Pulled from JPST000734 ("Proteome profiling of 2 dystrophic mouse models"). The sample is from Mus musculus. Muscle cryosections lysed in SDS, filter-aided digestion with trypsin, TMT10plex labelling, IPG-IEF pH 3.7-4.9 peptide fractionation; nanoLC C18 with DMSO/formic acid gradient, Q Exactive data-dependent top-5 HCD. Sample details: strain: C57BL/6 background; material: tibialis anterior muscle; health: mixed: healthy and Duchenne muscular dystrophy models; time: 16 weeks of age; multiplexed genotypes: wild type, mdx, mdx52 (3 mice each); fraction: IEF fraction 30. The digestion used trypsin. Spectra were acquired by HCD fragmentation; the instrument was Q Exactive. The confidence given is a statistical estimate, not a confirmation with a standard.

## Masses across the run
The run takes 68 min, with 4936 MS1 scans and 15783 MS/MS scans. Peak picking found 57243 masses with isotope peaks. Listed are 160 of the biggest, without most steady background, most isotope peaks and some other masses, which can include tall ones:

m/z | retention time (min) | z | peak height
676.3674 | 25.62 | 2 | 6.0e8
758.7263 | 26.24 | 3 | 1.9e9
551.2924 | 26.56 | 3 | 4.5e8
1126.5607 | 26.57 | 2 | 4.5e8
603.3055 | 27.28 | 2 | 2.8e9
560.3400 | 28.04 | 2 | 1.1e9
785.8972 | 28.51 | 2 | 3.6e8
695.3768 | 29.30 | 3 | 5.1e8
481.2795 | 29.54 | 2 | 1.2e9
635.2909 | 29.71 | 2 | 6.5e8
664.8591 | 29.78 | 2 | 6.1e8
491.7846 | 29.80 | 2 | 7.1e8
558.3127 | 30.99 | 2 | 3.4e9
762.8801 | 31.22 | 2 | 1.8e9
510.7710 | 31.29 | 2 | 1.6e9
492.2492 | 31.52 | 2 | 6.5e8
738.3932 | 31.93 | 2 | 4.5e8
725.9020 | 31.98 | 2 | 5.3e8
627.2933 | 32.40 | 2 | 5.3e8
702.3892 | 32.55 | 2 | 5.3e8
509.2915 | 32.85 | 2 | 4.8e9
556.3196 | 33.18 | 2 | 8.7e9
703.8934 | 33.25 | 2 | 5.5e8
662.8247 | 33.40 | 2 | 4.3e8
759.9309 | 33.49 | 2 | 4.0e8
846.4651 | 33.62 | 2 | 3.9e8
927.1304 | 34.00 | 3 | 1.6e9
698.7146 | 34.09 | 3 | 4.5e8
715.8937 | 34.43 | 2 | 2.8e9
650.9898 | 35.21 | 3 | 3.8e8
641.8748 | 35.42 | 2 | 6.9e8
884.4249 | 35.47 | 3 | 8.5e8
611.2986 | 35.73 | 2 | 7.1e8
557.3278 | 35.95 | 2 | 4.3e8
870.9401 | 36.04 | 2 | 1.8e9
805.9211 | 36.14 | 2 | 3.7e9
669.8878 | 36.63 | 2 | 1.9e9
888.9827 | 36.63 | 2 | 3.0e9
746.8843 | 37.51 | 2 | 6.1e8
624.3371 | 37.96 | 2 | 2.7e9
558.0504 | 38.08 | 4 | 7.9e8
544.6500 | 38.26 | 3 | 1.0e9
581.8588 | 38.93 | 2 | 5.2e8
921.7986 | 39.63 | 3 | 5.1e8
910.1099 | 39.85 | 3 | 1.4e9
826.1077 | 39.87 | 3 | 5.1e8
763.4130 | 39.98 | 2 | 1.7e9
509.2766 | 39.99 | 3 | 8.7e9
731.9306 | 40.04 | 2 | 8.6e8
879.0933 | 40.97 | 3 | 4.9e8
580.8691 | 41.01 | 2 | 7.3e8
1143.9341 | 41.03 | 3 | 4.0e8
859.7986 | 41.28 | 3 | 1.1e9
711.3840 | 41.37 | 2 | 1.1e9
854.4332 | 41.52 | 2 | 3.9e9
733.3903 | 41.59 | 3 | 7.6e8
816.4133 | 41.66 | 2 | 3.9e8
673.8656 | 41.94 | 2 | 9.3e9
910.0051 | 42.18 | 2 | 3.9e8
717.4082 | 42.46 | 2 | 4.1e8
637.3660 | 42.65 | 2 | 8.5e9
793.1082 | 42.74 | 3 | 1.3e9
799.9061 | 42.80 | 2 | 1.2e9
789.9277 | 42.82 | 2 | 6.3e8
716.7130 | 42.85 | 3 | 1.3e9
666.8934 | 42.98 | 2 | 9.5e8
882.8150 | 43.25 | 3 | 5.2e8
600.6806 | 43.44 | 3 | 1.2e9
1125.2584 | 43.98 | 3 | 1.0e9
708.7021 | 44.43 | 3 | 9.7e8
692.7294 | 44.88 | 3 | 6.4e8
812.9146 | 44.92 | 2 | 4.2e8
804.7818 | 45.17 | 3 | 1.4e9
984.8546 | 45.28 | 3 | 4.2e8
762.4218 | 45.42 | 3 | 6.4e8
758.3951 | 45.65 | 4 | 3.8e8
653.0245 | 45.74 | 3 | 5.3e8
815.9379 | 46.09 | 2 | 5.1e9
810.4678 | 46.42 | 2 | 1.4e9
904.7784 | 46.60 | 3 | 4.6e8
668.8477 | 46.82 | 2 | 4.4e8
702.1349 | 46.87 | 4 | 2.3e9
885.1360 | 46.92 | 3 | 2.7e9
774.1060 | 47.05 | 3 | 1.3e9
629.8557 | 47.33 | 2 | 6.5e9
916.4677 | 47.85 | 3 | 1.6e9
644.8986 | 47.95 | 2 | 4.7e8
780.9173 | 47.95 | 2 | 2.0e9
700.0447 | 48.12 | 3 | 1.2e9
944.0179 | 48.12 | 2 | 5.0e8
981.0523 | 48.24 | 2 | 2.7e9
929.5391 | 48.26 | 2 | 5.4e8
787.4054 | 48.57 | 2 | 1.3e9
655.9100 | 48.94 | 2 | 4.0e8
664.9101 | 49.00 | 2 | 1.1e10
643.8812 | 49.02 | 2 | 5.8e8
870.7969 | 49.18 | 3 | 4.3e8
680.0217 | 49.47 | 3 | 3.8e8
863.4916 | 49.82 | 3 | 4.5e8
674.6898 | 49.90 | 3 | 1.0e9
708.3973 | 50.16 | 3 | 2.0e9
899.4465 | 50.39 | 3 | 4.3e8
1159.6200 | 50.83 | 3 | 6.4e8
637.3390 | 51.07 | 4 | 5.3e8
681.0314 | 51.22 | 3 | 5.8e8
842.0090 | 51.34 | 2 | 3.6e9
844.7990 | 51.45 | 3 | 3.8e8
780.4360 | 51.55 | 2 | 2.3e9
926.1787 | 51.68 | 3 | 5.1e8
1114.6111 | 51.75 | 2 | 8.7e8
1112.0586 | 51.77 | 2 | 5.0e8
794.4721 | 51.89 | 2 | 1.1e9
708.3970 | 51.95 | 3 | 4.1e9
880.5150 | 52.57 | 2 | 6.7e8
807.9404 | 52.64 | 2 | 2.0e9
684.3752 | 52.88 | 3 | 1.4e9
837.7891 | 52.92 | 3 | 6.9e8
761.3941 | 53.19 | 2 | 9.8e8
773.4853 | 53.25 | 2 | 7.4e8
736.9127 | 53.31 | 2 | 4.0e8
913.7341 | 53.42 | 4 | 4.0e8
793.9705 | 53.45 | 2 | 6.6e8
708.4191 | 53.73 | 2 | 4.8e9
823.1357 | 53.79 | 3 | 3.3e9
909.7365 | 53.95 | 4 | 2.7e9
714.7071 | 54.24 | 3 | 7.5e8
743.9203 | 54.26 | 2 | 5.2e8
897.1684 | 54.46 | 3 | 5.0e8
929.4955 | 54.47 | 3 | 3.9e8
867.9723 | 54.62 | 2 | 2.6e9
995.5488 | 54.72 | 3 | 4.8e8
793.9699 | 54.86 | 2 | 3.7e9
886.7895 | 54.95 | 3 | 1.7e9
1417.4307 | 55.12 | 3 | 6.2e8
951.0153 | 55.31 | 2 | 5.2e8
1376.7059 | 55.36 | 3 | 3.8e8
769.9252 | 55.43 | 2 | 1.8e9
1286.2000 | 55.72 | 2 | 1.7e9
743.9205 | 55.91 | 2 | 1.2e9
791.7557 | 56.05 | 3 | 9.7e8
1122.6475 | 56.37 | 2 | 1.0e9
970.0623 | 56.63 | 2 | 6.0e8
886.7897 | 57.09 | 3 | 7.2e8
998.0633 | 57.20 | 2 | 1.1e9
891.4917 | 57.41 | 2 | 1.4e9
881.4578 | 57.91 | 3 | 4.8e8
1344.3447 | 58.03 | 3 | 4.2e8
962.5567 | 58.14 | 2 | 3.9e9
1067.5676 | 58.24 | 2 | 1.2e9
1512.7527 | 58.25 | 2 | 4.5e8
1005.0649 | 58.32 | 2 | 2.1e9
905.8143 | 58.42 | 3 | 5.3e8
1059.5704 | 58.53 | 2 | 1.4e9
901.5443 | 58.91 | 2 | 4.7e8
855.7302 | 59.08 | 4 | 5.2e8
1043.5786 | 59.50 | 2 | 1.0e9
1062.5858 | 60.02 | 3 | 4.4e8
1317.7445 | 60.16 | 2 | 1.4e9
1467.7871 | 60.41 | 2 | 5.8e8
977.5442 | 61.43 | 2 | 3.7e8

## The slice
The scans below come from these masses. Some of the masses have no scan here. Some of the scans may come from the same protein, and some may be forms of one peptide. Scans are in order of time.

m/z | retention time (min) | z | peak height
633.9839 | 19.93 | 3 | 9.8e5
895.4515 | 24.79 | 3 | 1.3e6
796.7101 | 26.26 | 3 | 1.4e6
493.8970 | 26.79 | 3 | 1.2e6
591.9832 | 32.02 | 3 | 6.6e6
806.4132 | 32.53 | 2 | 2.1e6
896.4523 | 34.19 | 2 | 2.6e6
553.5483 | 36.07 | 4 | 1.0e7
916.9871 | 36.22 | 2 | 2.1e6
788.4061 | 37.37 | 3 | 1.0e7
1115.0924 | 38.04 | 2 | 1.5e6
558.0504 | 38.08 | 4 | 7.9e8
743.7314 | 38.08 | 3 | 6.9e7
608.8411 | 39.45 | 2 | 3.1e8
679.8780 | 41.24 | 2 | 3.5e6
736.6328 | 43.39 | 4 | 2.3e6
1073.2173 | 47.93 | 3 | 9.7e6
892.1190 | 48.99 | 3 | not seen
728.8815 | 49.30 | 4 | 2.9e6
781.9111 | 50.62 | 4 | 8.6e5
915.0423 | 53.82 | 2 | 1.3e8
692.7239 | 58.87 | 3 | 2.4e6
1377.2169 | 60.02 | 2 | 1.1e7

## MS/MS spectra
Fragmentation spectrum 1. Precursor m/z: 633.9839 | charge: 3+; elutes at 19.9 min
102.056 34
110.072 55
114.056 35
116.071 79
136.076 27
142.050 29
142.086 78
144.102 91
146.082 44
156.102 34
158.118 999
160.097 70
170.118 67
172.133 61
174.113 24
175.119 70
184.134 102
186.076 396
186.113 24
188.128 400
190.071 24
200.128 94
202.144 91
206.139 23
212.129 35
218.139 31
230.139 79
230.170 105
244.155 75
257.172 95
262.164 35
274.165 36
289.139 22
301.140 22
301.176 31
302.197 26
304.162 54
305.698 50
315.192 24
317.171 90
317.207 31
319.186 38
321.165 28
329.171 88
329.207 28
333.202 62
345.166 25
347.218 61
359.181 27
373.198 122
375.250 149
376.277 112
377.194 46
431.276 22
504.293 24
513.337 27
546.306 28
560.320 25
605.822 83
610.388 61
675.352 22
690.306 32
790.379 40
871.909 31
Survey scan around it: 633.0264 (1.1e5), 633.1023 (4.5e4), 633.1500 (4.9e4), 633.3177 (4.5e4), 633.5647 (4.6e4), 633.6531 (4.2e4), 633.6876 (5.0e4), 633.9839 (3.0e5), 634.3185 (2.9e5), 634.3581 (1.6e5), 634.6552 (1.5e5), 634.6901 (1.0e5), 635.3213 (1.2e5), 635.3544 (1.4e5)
Call: (tmt)-QSTEN(deam)ADQDAPHK(tmt)
Probability correct: 0.15
Competing matches: (tmt)-SK(tmt)EEYDQEEER - 0.10
More than one peptide fits the precursor and some of the fragments.
Protein: Protein O-mannosyl-transferase TMTC3 (Tmtc3, Q8BRH0), if the peptide is right
Fragment assignments (first sequence): 102.056: immonium E | 110.072: immonium H | 230.170: intact tag | 257.172: y(2)++ | 305.698: y(3)++ | 376.277: y(1) | 513.337: y(2) | 546.306: b(3) | 610.388: y(3) | 675.352: b(4) | 790.379: b(5)

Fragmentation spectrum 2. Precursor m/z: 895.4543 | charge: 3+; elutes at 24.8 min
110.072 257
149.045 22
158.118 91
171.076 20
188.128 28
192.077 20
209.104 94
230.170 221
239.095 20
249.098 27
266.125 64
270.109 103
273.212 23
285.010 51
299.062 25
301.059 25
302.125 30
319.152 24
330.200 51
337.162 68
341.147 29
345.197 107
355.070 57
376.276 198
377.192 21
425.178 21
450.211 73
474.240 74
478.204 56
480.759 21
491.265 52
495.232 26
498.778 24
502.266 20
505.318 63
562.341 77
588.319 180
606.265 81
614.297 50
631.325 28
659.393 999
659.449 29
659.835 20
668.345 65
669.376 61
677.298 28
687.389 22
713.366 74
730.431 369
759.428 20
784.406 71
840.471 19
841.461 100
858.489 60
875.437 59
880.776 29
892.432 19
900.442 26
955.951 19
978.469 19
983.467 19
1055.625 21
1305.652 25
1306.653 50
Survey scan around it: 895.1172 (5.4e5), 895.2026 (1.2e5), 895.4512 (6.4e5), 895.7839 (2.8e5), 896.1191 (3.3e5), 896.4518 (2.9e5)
Call: (tmt)-DERVASTGSGASPGDAHQAPGEK(tmt) at M+2
Probability correct: 0.90
Protein: Synemin (Synm, Q70IV5)
Fragment assignments: 110.072: immonium H | 209.104: AH internal | 230.170: intact tag | 266.125: HQ internal | 270.109: PGD internal | 330.200: y(4)++ | 337.162: AHQ internal | 341.147: PGDA internal | 345.197: b(1) | 376.276: y(1) | 474.240: b(2) | 478.204: PGDAH internal | 505.318: y(2) | 562.341: y(3) | 606.265: PGDAHQ internal | 659.393: y(4) | 659.835: y(11)-NH3++ | 668.345: y(11)++ | 730.431: y(5) | 840.471: y(6)-H2O | 841.461: y(6)-NH3 | 858.489: y(6)

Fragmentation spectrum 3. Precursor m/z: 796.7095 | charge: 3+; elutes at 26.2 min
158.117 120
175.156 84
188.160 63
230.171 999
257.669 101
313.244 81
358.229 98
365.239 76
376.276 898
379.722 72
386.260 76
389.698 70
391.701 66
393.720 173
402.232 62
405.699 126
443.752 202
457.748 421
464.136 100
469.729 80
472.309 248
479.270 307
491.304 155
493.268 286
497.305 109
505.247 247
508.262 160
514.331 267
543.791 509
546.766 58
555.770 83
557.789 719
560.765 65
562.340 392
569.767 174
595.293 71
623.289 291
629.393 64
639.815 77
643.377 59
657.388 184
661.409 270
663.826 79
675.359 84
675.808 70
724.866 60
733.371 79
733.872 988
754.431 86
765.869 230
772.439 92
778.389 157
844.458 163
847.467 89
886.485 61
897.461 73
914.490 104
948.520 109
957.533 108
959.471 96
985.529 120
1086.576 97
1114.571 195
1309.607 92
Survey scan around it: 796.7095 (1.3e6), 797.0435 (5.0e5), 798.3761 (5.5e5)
Call: (tmt)-TQHC(cam)NSYSDVSSNSSEK(tmt)
Probability correct: 0.40
Fragment assignments: 230.171: intact tag | 376.276: y(1) | 560.765: b(7)++

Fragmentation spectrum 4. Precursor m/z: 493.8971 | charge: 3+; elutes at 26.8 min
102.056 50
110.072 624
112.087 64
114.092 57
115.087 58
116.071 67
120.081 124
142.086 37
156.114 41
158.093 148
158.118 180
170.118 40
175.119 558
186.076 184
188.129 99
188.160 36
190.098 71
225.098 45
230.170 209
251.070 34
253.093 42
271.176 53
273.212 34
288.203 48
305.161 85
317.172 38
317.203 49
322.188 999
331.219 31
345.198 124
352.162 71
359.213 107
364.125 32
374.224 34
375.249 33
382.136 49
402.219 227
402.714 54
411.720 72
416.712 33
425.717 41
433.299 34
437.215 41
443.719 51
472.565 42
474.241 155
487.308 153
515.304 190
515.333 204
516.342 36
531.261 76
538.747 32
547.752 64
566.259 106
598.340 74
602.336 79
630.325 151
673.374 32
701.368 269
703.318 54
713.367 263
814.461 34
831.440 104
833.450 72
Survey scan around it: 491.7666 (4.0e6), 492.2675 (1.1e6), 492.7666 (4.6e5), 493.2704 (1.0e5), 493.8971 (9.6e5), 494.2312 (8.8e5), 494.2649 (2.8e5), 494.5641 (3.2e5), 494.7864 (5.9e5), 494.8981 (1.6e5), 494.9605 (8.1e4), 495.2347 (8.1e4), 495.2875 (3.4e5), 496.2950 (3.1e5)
Call: not identified

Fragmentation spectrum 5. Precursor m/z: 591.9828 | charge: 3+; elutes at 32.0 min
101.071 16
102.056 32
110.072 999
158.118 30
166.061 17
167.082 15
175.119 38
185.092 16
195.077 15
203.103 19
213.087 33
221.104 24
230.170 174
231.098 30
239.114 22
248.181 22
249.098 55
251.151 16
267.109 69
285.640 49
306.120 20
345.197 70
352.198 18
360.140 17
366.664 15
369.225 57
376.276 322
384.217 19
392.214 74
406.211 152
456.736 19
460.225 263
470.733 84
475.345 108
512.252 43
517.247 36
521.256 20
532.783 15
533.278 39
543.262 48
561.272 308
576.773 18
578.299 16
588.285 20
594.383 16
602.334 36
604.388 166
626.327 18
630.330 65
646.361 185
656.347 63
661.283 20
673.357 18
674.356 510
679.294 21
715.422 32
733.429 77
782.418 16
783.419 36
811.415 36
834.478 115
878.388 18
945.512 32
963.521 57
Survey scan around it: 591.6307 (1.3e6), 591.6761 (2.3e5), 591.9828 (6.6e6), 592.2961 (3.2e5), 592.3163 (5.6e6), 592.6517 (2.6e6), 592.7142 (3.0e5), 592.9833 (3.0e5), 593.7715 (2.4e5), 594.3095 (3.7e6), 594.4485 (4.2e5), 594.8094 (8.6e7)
Call: no reliable match

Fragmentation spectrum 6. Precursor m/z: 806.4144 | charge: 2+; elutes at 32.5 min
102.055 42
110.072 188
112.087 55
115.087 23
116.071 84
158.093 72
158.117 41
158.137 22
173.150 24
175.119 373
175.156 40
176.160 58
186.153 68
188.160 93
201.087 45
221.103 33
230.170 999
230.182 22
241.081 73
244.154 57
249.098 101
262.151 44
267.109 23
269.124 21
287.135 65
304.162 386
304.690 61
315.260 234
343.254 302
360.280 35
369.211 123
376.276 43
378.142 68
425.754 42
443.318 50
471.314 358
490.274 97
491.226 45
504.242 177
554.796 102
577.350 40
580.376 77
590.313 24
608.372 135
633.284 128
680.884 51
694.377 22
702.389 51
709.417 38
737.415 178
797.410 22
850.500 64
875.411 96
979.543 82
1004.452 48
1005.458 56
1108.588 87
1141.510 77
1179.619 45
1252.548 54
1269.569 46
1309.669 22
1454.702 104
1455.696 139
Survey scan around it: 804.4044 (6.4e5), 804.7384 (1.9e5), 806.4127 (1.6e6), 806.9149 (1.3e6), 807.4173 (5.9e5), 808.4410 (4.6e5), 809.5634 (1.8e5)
Call: (tmt)-IQHELEEAEER
Probability correct: 0.50
Competing matches: (tmt)-LQHELEEAEER - 0.50
These differ only by I and L, which have the same mass.
Protein: Myosin-4 (Myh4, Q5SX39) (or a close relative)
Fragment assignments (first sequence): 102.055: immonium E | 110.072: immonium H | 112.087: immonium R-NH3 | 158.093: y(1)-NH3 | 175.119: y(1) | 201.087: EA internal | 230.170: intact tag | 249.098: HE-H2O internal | 267.109: HE internal | 287.135: y(2)-NH3 | 304.162: y(2) | 315.260: a(1) | 343.254: b(1) | 425.754: b(5)++ | 443.318: a(2) | 471.314: b(2) | 490.274: b(6)++ | 504.242: y(4) | 554.796: b(7)++ | 580.376: a(3) | 590.313: b(8)++ | 608.372: b(3) | 633.284: y(5) | 709.417: a(4) | 737.415: b(4) | 797.410: parent-H2O++ | 850.500: b(5) | 875.411: y(7) | 979.543: b(6) | 1004.452: y(8) | 1005.458: y(8) isotope | 1108.588: b(7) | 1141.510: y(9) | 1179.619: b(8) | 1252.548: y(10)-NH3 | 1269.569: y(10)

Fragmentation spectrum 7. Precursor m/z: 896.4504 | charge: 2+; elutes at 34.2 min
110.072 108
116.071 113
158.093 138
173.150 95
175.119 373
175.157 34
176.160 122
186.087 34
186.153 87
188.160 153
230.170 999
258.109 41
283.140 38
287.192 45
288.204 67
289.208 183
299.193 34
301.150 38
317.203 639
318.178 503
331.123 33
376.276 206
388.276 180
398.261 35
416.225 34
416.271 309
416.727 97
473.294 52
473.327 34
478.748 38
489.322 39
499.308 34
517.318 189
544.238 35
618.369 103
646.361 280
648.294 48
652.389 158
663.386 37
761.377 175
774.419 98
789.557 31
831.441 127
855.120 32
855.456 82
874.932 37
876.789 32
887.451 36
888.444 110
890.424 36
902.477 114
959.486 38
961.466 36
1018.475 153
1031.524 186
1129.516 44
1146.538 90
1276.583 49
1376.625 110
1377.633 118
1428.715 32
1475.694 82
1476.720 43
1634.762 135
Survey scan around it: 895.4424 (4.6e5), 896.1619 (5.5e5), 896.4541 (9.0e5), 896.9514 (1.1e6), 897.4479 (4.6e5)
Call: (tmt)-SVTEQGAELSNEE(me)R
Probability correct: 0.90
Protein: 14-3-3 protein zeta/delta (Ywhaz, P63101)
Fragment assignments: 158.093: y(1)-NH3 | 175.119: y(1) | 186.087: QG internal | 230.170: intact tag | 258.109: EQ internal | 289.208: a(1) | 301.150: y(2)-NH3 | 317.203: b(1) | 318.178: y(2) | 331.123: SNE internal | 388.276: a(2) | 398.261: b(2)-H2O | 416.271: b(2) | 489.322: a(3) | 499.308: b(3)-H2O | 517.318: b(3) | 544.238: y(4)-NH3 | 618.369: a(4) | 646.361: b(4) | 648.294: y(5) | 761.377: y(6) | 774.419: b(5) | 831.441: b(6) | 887.451: parent-H2O++ | 890.424: y(7) | 902.477: b(7) | 961.466: y(8) | 1018.475: y(9) | 1031.524: b(8) | 1129.516: y(10)-NH3 | 1146.538: y(10) | 1376.625: y(12) | 1377.633: y(12) isotope | 1475.694: y(13)

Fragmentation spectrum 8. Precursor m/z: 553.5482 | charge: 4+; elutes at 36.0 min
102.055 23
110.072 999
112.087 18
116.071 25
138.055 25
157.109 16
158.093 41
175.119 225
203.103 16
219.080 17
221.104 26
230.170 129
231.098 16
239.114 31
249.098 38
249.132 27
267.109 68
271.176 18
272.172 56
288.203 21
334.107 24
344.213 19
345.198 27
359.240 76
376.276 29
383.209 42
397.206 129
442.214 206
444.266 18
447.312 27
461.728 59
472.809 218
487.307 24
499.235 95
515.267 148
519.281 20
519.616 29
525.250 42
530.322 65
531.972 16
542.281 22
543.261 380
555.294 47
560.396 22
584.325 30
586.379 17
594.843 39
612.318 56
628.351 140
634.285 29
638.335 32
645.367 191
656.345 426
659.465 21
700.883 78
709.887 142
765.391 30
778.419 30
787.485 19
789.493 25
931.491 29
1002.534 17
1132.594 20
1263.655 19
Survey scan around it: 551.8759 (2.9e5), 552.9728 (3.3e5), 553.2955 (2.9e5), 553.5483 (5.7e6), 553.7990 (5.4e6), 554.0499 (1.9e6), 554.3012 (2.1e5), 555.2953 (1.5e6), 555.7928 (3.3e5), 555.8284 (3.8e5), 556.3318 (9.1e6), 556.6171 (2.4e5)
Call: (tmt)-DD(-h2o)TLHETEDVK(tmt)EAIR
Probability correct: 0.85
Competing matches: (tmt)-D(-h2o)DTLHETEDVK(tmt)EAIR - 0.05
Localization is not certain.
Protein: Cytochrome b-c1 complex subunit 7 (Uqcrb, Q9D855)
Fragment assignments (first sequence): 102.055: immonium E | 110.072: immonium H | 112.087: immonium R-NH3 | 157.109: y(1)-H2O | 158.093: y(1)-NH3 | 175.119: y(1) | 203.103: ET-CO internal | 230.170: intact tag | 231.098: ET internal | 239.114: HE-CO internal | 249.098: HE-H2O internal | 267.109: HE internal | 271.176: y(2)-NH3 | 288.203: y(2) | 345.198: b(1) | 359.240: y(3) | 397.206: b(5)++ | 442.214: b(2) | 461.728: b(6)++ | 472.809: y(6)++ | 487.307: K(tmt)E internal | 515.267: a(3) | 519.281: y(11)+++ | 519.616: y(11)+++ isotope | 525.250: b(3)-H2O | 530.322: y(7)++ | 543.261: b(3) | 586.379: VK(tmt)E internal | 594.843: y(8)++ | 628.351: a(4) | 634.285: b(9)++ | 638.335: b(4)-H2O | 645.367: y(9)++ | 656.345: b(4) | 700.883: y(10)-H2O++ | 709.887: y(10)++ | 778.419: y(11)++

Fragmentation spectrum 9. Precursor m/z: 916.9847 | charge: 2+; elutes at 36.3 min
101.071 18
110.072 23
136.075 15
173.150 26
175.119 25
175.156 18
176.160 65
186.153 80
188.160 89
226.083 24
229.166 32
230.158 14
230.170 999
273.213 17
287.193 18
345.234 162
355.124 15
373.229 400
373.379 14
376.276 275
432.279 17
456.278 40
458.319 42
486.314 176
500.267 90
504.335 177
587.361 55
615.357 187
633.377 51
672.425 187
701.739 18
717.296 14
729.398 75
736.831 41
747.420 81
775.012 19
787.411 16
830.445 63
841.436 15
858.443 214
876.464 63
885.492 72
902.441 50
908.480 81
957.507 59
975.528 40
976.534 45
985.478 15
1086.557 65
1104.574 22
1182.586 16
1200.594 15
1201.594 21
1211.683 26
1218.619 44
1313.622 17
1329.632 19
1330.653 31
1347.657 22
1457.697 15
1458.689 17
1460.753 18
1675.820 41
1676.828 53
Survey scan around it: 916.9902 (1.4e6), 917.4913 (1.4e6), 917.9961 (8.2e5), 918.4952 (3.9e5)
Call: (tmt)-E(me)LENEVENEQK(tmt)
Probability correct: 0.90
Protein: Myosin-4 (Myh4, Q5SX39)
Fragment assignments: 101.071: immonium Q | 230.170: intact tag | 345.234: a(1) | 373.229: b(1) | 376.276: y(1) | 458.319: a(2) | 486.314: b(2) | 504.335: y(2) | 587.361: a(3) | 615.357: b(3) | 633.377: y(3) | 729.398: b(4) | 747.420: y(4) | 830.445: a(5) | 858.443: b(5) | 876.464: y(5) | 908.480: parent-NH3++ | 957.507: b(6) | 975.528: y(6) | 976.534: y(6) isotope | 1086.557: b(7) | 1104.574: y(7) | 1182.586: b(8)-H2O | 1200.594: b(8) | 1201.594: y(8)-NH3 | 1218.619: y(8) | 1329.632: b(9) | 1347.657: y(9) | 1457.697: b(10) | 1458.689: b(10) isotope | 1460.753: y(10)

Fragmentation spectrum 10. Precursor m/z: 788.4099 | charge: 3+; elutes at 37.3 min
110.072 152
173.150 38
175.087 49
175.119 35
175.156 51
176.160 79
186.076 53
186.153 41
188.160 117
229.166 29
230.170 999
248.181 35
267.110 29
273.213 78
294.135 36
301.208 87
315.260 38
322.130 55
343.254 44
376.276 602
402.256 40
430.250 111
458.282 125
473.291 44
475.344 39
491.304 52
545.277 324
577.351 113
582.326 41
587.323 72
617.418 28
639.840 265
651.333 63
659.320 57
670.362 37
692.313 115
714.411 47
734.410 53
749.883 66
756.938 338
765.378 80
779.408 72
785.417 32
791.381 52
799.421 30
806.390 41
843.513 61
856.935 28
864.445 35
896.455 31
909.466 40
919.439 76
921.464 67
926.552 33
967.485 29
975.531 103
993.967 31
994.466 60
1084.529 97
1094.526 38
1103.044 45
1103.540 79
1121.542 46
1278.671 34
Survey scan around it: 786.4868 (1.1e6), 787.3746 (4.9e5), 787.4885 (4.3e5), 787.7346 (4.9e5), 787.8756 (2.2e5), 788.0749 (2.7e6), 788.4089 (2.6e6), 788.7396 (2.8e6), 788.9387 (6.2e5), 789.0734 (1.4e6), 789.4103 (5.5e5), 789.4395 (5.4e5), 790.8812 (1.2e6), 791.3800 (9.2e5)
Call: (tmt)-AEDNFK(tmt)DYGVNC(cam)DK(tmt) at M+1
Probability correct: 0.90
Protein: Transcription elongation factor A protein 3 (Tcea3, P23881)
Fragment assignments: 230.170: intact tag | 273.213: a(1) | 301.208: b(1) | 376.276: y(1) | 402.256: a(2) | 430.250: b(2) | 473.291: y(2)-H2O | 491.304: y(2) | 545.277: b(3) | 582.326: b(6)++ | 639.840: b(7)++ | 651.333: y(3) | 659.320: b(4) | 749.883: b(9)++ | 765.378: y(4) | 799.421: b(10)++ | 806.390: b(5) | 864.445: y(5) | 909.466: y(11)++ | 921.464: y(6) | 993.967: b(13)++ | 994.466: b(13)++ isotope | 1084.529: y(7) | 1278.671: b(7)

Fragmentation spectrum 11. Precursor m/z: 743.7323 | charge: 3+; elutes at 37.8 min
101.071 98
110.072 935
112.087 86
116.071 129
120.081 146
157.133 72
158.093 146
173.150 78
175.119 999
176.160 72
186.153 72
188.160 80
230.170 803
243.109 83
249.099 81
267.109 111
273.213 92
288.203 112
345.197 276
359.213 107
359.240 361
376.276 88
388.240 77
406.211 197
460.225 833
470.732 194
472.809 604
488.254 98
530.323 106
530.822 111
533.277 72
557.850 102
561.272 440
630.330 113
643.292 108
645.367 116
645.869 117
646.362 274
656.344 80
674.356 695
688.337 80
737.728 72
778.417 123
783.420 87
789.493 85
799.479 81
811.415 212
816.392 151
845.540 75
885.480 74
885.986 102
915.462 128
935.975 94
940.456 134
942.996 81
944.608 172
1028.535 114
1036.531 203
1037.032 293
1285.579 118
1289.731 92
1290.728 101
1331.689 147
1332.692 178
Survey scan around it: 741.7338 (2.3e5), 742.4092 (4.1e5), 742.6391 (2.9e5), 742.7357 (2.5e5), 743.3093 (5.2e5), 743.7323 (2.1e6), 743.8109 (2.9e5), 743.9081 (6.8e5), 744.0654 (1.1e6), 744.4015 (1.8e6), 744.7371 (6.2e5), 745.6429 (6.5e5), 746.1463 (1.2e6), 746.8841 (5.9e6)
Relative to scan 8, this peptide measures about 18.01 Da heavier. The peaks in common include scan 8's b(1), y(1), y(2), y(3), y(6)++, y(7)++, y(9)++ and y(11)++. Shifted by that mass, divided by the ion's charge: that scan's b(2) to 460.225, b(3) to 561.272, b(4) to 674.356, b(5)++ to 406.211, b(6)++ to 470.732.
Call: (tmt)-DDTLHETEDVK(tmt)EAIR
Probability correct: 0.99
Protein: Cytochrome b-c1 complex subunit 7 (Uqcrb, Q9D855)
Fragment assignments: 110.072: immonium H | 112.087: immonium R-NH3 | 158.093: y(1)-NH3 | 175.119: y(1) | 230.170: intact tag | 249.099: HE-H2O internal | 267.109: HE internal | 288.203: y(2) | 345.197: b(1) | 359.240: y(3) | 406.211: b(5)++ | 460.225: b(2) | 470.732: b(6)++ | 472.809: y(6)++ | 530.323: y(7)++ | 530.822: y(7)++ isotope | 533.277: a(3) | 561.272: b(3) | 643.292: b(9)++ | 645.367: y(9)++ | 645.869: y(9)++ isotope | 646.362: a(4) | 656.344: b(4)-H2O | 674.356: b(4) | 737.728: parent-H2O+++ | 778.417: y(11)++ | 783.420: a(5) | 811.415: b(5) | 845.540: y(5) | 885.480: y(13)++ | 885.986: y(13)++ isotope | 935.975: b(12)++ | 940.456: b(6) | 942.996: y(14)++ | 944.608: y(6) | 1285.579: b(9) | 1289.731: y(9) | 1290.728: y(9) isotope

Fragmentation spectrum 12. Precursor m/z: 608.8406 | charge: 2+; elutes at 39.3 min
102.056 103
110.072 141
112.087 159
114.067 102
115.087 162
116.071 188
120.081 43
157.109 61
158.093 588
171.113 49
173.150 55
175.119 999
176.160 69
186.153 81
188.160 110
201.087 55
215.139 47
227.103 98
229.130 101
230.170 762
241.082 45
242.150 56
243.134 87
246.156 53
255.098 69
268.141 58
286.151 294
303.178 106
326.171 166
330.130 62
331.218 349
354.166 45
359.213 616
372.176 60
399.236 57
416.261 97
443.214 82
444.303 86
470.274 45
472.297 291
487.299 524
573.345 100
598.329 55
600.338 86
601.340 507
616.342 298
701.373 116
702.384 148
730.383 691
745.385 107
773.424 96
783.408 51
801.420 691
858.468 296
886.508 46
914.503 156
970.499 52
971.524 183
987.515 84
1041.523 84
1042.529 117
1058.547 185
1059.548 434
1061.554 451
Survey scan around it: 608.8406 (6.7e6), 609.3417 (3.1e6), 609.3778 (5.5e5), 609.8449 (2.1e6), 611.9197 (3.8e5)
Call: (tmt)-ELEEALGAR
Probability correct: 0.99
Protein: Synemin (Synm, Q70IV5)
Fragment assignments: 102.056: immonium E | 112.087: immonium R-NH3 | 157.109: y(1)-H2O | 158.093: y(1)-NH3 | 171.113: LG internal | 175.119: y(1) | 201.087: EA internal | 215.139: LE-CO internal | 229.130: y(2)-NH3 | 230.170: intact tag | 242.150: ALG internal | 243.134: LE internal | 246.156: y(2) | 286.151: y(3)-NH3 | 303.178: y(3) | 330.130: EEA internal | 331.218: a(1) | 354.166: LEE-H2O internal | 359.213: b(1) | 372.176: LEE internal | 399.236: y(4)-NH3 | 416.261: y(4) | 443.214: LEEA internal | 444.303: a(2) | 470.274: y(5)-NH3 | 472.297: b(2) | 487.299: y(5) | 573.345: a(3) | 598.329: y(6)-H2O | 601.340: b(3) | 616.342: y(6) | 702.384: a(4) | 730.383: b(4) | 745.385: y(7) | 773.424: a(5) | 783.408: b(5)-H2O | 801.420: b(5) | 858.468: y(8) | 886.508: a(6) | 914.503: b(6) | 971.524: b(7)

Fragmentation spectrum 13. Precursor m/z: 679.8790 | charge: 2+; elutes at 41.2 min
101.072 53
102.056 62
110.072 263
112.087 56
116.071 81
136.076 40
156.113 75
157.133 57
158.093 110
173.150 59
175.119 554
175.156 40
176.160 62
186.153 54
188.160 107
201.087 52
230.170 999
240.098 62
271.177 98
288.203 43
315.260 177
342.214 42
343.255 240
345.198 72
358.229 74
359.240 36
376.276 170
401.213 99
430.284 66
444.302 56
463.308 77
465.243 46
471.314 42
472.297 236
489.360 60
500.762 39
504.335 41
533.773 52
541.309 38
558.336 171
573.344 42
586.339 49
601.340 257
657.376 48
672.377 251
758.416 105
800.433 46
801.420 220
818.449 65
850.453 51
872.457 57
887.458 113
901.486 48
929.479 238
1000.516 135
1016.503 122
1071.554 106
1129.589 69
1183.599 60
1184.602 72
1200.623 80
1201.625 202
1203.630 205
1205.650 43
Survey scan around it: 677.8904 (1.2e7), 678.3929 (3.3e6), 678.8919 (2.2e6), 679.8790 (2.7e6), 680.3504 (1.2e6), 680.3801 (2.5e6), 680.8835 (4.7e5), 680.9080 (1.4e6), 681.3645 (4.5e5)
Call: (tmt)-LEEAEQAALR
Probability correct: 0.99
Protein: Myosin-7B (Myh7b, A2AQP0)
Fragment assignments: 101.072: immonium Q | 102.056: immonium E | 112.087: immonium R-NH3 | 158.093: y(1)-NH3 | 175.119: y(1) | 201.087: EA internal | 230.170: intact tag | 271.177: y(2)-NH3 | 288.203: y(2) | 315.260: a(1) | 342.214: y(3)-NH3 | 343.255: b(1) | 359.240: y(3) | 444.302: a(2) | 472.297: b(2) | 541.309: y(5)-NH3 | 558.336: y(5) | 573.344: a(3) | 601.340: b(3) | 672.377: b(4) | 758.416: y(7) | 801.420: b(5) | 887.458: y(8) | 901.486: a(6) | 929.479: b(6) | 1000.516: b(7) | 1016.503: y(9) | 1071.554: b(8)

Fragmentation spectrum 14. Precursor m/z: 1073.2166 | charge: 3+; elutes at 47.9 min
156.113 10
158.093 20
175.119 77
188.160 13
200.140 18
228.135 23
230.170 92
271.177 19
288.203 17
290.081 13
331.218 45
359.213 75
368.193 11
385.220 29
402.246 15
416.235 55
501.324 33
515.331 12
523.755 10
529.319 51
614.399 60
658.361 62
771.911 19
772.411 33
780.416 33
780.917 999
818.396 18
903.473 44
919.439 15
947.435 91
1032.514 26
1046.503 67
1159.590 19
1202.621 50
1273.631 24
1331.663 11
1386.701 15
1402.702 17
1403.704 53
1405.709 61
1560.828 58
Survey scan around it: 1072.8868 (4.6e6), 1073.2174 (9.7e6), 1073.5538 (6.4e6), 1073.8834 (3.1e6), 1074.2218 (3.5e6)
Call: (tmt)-EGIEC(cam)EVINLRTIRPMDIEAIEASVM
Probability correct: 0.90
Protein: Pyruvate dehydrogenase E1 component subunit beta, mitochondrial (Pdhb, Q9D051)
Fragment assignments: 230.170: intact tag | 331.218: a(1) | 359.213: b(1) | 416.235: b(2) | 501.324: a(3) | 529.319: b(3) | 658.361: b(4) | 771.911: b(11)++ | 772.411: b(11)++ isotope | 818.396: b(5) | 919.439: a(6) | 947.435: b(6) | 1046.503: b(7) | 1159.590: b(8) | 1273.631: b(9)

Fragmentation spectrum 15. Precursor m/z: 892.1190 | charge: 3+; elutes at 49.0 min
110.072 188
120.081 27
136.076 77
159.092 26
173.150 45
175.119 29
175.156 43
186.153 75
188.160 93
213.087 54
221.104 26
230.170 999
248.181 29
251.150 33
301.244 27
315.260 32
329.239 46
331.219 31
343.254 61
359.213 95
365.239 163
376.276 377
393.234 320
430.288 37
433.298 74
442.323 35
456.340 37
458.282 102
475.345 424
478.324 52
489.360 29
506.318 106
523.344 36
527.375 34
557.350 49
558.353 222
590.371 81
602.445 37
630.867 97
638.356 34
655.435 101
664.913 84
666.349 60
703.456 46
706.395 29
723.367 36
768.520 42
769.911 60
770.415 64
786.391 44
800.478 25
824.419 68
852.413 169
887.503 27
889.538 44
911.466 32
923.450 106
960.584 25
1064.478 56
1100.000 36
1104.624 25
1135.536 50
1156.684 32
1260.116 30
Call: (tmt)-YIC(cam)GEAPDYDRSQWLDVK(tmt) at M+1
Probability correct: 0.99
Protein: Glutathione S-transferase Mu 5 (Gstm5, P48774)
Fragment assignments: 136.076: immonium Y | 159.092: immonium W | 213.087: PD internal | 230.170: intact tag | 365.239: a(1) | 376.276: y(1) | 393.234: b(1) | 475.345: y(2) | 478.324: a(2) | 506.318: b(2) | 590.371: y(3) | 630.867: y(8)++ | 638.356: a(3) | 666.349: b(3) | 703.456: y(4) | 723.367: b(4) | 769.911: y(10)++ | 770.415: y(10)++ isotope | 824.419: a(5) | 852.413: b(5) | 889.538: y(5) | 911.466: y(13)++ | 923.450: b(6) | 1100.000: b(16)++ | 1104.624: y(7) | 1135.536: b(8)

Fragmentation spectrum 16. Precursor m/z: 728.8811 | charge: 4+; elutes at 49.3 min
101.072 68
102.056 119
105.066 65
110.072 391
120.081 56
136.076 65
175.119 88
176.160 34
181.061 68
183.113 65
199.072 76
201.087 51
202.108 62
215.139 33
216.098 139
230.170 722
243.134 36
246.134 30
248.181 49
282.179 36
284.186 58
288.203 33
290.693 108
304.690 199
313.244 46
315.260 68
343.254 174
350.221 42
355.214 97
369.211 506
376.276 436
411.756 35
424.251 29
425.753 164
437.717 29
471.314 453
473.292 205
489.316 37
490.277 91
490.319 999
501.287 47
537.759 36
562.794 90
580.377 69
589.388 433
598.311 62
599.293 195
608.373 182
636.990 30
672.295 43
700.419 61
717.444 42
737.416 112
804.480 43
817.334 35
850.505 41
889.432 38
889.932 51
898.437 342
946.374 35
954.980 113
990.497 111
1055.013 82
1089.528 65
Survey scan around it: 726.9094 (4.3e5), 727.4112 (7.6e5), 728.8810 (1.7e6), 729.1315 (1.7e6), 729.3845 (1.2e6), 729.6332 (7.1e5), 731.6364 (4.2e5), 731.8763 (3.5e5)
Call: none found

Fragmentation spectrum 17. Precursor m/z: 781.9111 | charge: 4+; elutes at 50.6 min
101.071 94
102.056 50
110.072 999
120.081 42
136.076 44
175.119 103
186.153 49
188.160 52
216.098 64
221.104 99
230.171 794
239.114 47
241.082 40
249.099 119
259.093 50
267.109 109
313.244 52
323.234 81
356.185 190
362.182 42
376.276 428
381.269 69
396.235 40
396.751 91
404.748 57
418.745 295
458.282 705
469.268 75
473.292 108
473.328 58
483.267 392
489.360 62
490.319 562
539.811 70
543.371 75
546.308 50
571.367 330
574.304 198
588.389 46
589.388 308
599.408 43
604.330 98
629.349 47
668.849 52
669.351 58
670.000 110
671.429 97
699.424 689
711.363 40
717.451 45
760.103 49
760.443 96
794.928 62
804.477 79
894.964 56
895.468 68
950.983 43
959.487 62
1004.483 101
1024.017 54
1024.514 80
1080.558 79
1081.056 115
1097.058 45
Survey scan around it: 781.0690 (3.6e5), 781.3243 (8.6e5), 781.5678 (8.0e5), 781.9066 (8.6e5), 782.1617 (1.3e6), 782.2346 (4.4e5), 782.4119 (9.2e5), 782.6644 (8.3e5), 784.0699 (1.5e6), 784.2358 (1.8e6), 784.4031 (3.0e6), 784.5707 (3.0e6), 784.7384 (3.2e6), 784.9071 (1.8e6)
Call: (tmt)-K(succ)IQHELEEAEERADIAESQVNK(tmt)
Probability correct: 0.45
Competing matches: (tmt)-K(succ)LQHELEEAEERADIAESQVNK(tmt) - 0.45
These differ only by I and L, which have the same mass.
Protein: Myosin-4 (Myh4, Q5SX39) (or a close relative)
Fragment assignments (first sequence): 101.071: immonium Q | 102.056: immonium E | 110.072: immonium H | 216.098: SQ internal | 230.171: intact tag | 239.114: HE-CO internal | 241.082: EE-H2O internal | 249.099: HE-H2O internal | 259.093: EE internal | 267.109: HE internal | 376.276: y(1) | 418.745: b(4)++ | 458.282: b(1) | 473.292: y(2)-NH3 | 483.267: b(5)++ | 490.319: y(2) | 539.811: b(6)++ | 543.371: a(2) | 571.367: b(2) | 589.388: y(3) | 604.330: b(7)++ | 668.849: b(8)++ | 669.351: b(8)++ isotope | 670.000: b(14)+++ | 671.429: a(3) | 699.424: b(3) | 717.451: y(4) | 794.928: y(12)++ | 804.477: y(5) | 894.964: y(14)++ | 895.468: y(14)++ isotope | 950.983: y(15)-NH3++ | 959.487: y(15)++ | 1024.017: y(16)++ | 1024.514: y(16)++ isotope | 1080.558: y(17)++ | 1081.056: y(17)++ isotope

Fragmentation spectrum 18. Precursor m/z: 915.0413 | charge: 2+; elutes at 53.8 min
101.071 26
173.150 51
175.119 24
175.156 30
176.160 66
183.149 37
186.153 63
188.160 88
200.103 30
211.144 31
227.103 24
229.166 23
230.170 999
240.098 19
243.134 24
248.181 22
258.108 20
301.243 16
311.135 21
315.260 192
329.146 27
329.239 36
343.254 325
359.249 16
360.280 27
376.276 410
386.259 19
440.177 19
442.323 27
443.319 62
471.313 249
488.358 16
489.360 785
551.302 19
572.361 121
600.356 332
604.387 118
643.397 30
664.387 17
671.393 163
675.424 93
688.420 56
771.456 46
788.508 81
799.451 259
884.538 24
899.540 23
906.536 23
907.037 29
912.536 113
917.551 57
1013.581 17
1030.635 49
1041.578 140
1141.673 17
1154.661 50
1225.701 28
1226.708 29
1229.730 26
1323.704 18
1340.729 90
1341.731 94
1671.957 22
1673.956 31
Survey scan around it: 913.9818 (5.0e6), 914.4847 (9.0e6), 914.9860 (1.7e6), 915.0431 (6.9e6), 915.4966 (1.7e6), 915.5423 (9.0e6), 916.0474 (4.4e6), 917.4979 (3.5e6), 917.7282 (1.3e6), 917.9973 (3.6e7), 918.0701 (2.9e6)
Call: (tmt)-LQEAQLELADIK(tmt)
Probability correct: 0.99
Protein: Protein phosphatase 1 regulatory subunit 12B (Ppp1r12b, Q8BG95)
Fragment assignments: 101.071: immonium Q | 200.103: AQ internal | 230.170: intact tag | 240.098: QE-H2O internal | 243.134: LE internal | 258.108: QE internal | 311.135: QEA-H2O internal | 315.260: a(1) | 329.146: QEA internal | 343.254: b(1) | 359.249: y(1)-NH3 | 376.276: y(1) | 443.319: a(2) | 471.313: b(2) | 489.360: y(2) | 572.361: a(3) | 600.356: b(3) | 604.387: y(3) | 643.397: a(4) | 671.393: b(4) | 675.424: y(4) | 771.456: a(5) | 788.508: y(5) | 799.451: b(5) | 884.538: a(6) | 899.540: y(6)-H2O | 906.536: parent-NH3++ | 907.037: parent-NH3++ isotope | 912.536: b(6) | 917.551: y(6) | 1013.581: a(7) | 1030.635: y(7) | 1041.578: b(7) | 1141.673: y(8)-NH3 | 1154.661: b(8) | 1225.701: b(9) | 1226.708: b(9) isotope | 1229.730: y(9) | 1323.704: b(10)-NH3 | 1340.729: b(10) | 1341.731: b(10) isotope

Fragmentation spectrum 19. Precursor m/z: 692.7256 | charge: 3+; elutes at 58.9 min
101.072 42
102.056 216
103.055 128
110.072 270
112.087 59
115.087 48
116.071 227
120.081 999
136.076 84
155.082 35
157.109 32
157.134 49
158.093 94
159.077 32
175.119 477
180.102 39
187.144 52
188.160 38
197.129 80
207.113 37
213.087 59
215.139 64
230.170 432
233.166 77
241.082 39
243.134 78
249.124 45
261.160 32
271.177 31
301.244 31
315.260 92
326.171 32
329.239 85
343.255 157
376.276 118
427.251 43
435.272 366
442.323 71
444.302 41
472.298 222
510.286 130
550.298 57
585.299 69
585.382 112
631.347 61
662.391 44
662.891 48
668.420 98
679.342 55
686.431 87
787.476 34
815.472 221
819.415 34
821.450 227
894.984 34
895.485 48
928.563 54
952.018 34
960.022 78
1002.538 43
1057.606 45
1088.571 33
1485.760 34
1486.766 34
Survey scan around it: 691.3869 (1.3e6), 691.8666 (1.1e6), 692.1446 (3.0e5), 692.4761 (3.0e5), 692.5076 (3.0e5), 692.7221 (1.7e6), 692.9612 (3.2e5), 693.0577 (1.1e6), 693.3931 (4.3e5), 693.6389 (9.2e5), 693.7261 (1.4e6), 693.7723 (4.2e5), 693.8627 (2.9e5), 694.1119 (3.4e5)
Call: (tmt)-LELTELEAIREDFLR
Probability correct: 0.99
Protein: TBC1 domain family member 2B (Tbc1d2b, Q3U0J8)
Fragment assignments: 102.056: immonium E | 112.087: immonium R-NH3 | 120.081: immonium F | 157.109: y(1)-H2O | 158.093: y(1)-NH3 | 175.119: y(1) | 187.144: LT-CO internal | 197.129: LT-H2O internal | 215.139: LT internal | 230.170: intact tag | 233.166: FL-CO internal | 243.134: EL internal | 261.160: FL internal | 271.177: y(2)-NH3 | 315.260: a(1) | 343.255: b(1) | 435.272: y(3) | 444.302: a(2) | 472.298: b(2) | 510.286: y(8)++ | 550.298: y(4) | 585.382: b(3) | 631.347: y(10)++ | 668.420: b(4)-H2O | 679.342: y(5) | 686.431: b(4) | 787.476: a(5) | 815.472: b(5) | 821.450: b(12)++ | 894.984: b(13)++ | 895.485: b(13)++ isotope | 928.563: b(6) | 1002.538: y(8)-NH3 | 1057.606: b(7)

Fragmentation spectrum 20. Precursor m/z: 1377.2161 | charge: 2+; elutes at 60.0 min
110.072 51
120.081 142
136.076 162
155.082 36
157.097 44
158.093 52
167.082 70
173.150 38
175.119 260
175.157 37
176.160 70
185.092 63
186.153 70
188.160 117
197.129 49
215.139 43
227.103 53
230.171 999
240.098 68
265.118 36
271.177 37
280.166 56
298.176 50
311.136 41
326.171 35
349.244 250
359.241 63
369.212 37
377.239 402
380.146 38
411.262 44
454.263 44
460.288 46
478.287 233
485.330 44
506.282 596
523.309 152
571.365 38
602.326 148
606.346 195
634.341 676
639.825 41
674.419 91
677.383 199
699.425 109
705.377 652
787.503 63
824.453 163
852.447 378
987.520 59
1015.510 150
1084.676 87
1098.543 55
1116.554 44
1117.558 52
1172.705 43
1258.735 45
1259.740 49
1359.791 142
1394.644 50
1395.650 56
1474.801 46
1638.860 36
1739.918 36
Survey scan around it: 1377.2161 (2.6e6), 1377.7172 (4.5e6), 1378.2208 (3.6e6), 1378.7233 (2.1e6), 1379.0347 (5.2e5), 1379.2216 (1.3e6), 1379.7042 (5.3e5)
Call: (tmt)-FEQAFYTYDTSSPSILTLTAIR
Probability correct: 0.99
Protein: BOS complex subunit NOMO1 (Nomo1, Q6GQT9)
Fragment assignments: 120.081: immonium F | 136.076: immonium Y | 157.097: SP-CO internal | 158.093: y(1)-NH3 | 167.082: SP-H2O internal | 175.119: y(1) | 185.092: SP internal | 197.129: LT-H2O internal | 215.139: LT internal | 230.171: intact tag | 265.118: YT internal | 271.177: y(2)-NH3 | 280.166: PSI-H2O internal | 298.176: PSI internal | 349.244: a(1) | 359.241: y(3) | 377.239: b(1) | 380.146: TYD internal | 411.262: PSIL internal | 460.288: y(4) | 478.287: a(2) | 506.282: b(2) | 606.346: a(3) | 634.341: b(3) | 674.419: y(6) | 677.383: a(4) | 705.377: b(4) | 787.503: y(7) | 824.453: a(5) | 852.447: b(5) | 987.520: a(6) | 1015.510: b(6) | 1084.676: y(10) | 1098.543: b(7)-H2O | 1116.554: b(7) | 1117.558: b(7) isotope | 1258.735: y(12) | 1259.740: y(12) isotope | 1359.791: y(13) | 1394.644: b(9) | 1395.650: b(9) isotope | 1474.801: y(14)

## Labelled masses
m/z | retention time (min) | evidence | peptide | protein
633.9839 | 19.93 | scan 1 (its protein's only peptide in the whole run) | (tmt)-QSTEN(deam)ADQDAPHK(tmt) (only a guess) | Tmtc3, if the peptide is right (rests on one peptide)
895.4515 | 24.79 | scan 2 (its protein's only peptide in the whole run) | (tmt)-DERVASTGSGASPGDAHQAPGEK(tmt) at M+2 | Synm (rests on one peptide)
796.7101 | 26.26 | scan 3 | (tmt)-TQHC(cam)NSYSDVSSNSSEK(tmt) (only a guess) | -
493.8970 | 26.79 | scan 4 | not assigned | -
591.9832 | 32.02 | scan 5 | not assigned | -
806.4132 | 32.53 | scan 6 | (tmt)-IQHELEEAEER (I or L uncertain) | Myh4 (or a close relative)
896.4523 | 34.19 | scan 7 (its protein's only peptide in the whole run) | (tmt)-SVTEQGAELSNEE(me)R | Ywhaz (rests on one peptide)
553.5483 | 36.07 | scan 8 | (tmt)-DD(-h2o)TLHETEDVK(tmt)EAIR (site uncertain) | Uqcrb
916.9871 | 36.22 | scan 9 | (tmt)-E(me)LENEVENEQK(tmt) | Myh4
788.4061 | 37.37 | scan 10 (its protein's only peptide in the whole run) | (tmt)-AEDNFK(tmt)DYGVNC(cam)DK(tmt) at M+1 | Tcea3 (rests on one peptide)
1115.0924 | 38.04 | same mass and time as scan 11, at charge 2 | (tmt)-DDTLHETEDVK(tmt)EAIR | Uqcrb
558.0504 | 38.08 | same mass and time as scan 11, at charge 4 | (tmt)-DDTLHETEDVK(tmt)EAIR | Uqcrb
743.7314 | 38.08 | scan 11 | (tmt)-DDTLHETEDVK(tmt)EAIR | Uqcrb
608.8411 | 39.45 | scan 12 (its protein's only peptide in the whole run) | (tmt)-ELEEALGAR | Synm (rests on one peptide)
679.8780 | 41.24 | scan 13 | (tmt)-LEEAEQAALR | Myh7b
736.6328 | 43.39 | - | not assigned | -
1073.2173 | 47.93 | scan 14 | (tmt)-EGIEC(cam)EVINLRTIRPMDIEAIEASVM | Pdhb
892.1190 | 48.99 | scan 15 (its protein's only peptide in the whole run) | (tmt)-YIC(cam)GEAPDYDRSQWLDVK(tmt) at M+1 | Gstm5 (rests on one peptide)
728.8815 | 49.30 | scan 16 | not assigned | -
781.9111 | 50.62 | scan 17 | (tmt)-K(succ)IQHELEEAEERADIAESQVNK(tmt) (I or L uncertain) | Myh4 (or a close relative)
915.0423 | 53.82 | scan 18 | (tmt)-LQEAQLELADIK(tmt) | Ppp1r12b
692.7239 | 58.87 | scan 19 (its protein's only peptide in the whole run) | (tmt)-LELTELEAIREDFLR | Tbc1d2b (rests on one peptide)
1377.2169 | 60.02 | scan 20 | (tmt)-FEQAFYTYDTSSPSILTLTAIR | Nomo1

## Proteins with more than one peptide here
- Scans 2 and 12: 2 peptides of Synemin (Synm, Q70IV5). These scans cover residues 119-127 and 1491-1513 of its 1561 residues.
- Scans 6, 9 and 17: 3 peptides of Myosin-4 (Myh4, Q5SX39). These scans cover residues 1825-1835 and 1902-1923 of its 1939 residues. 2 of the peptides could also come from a close relative.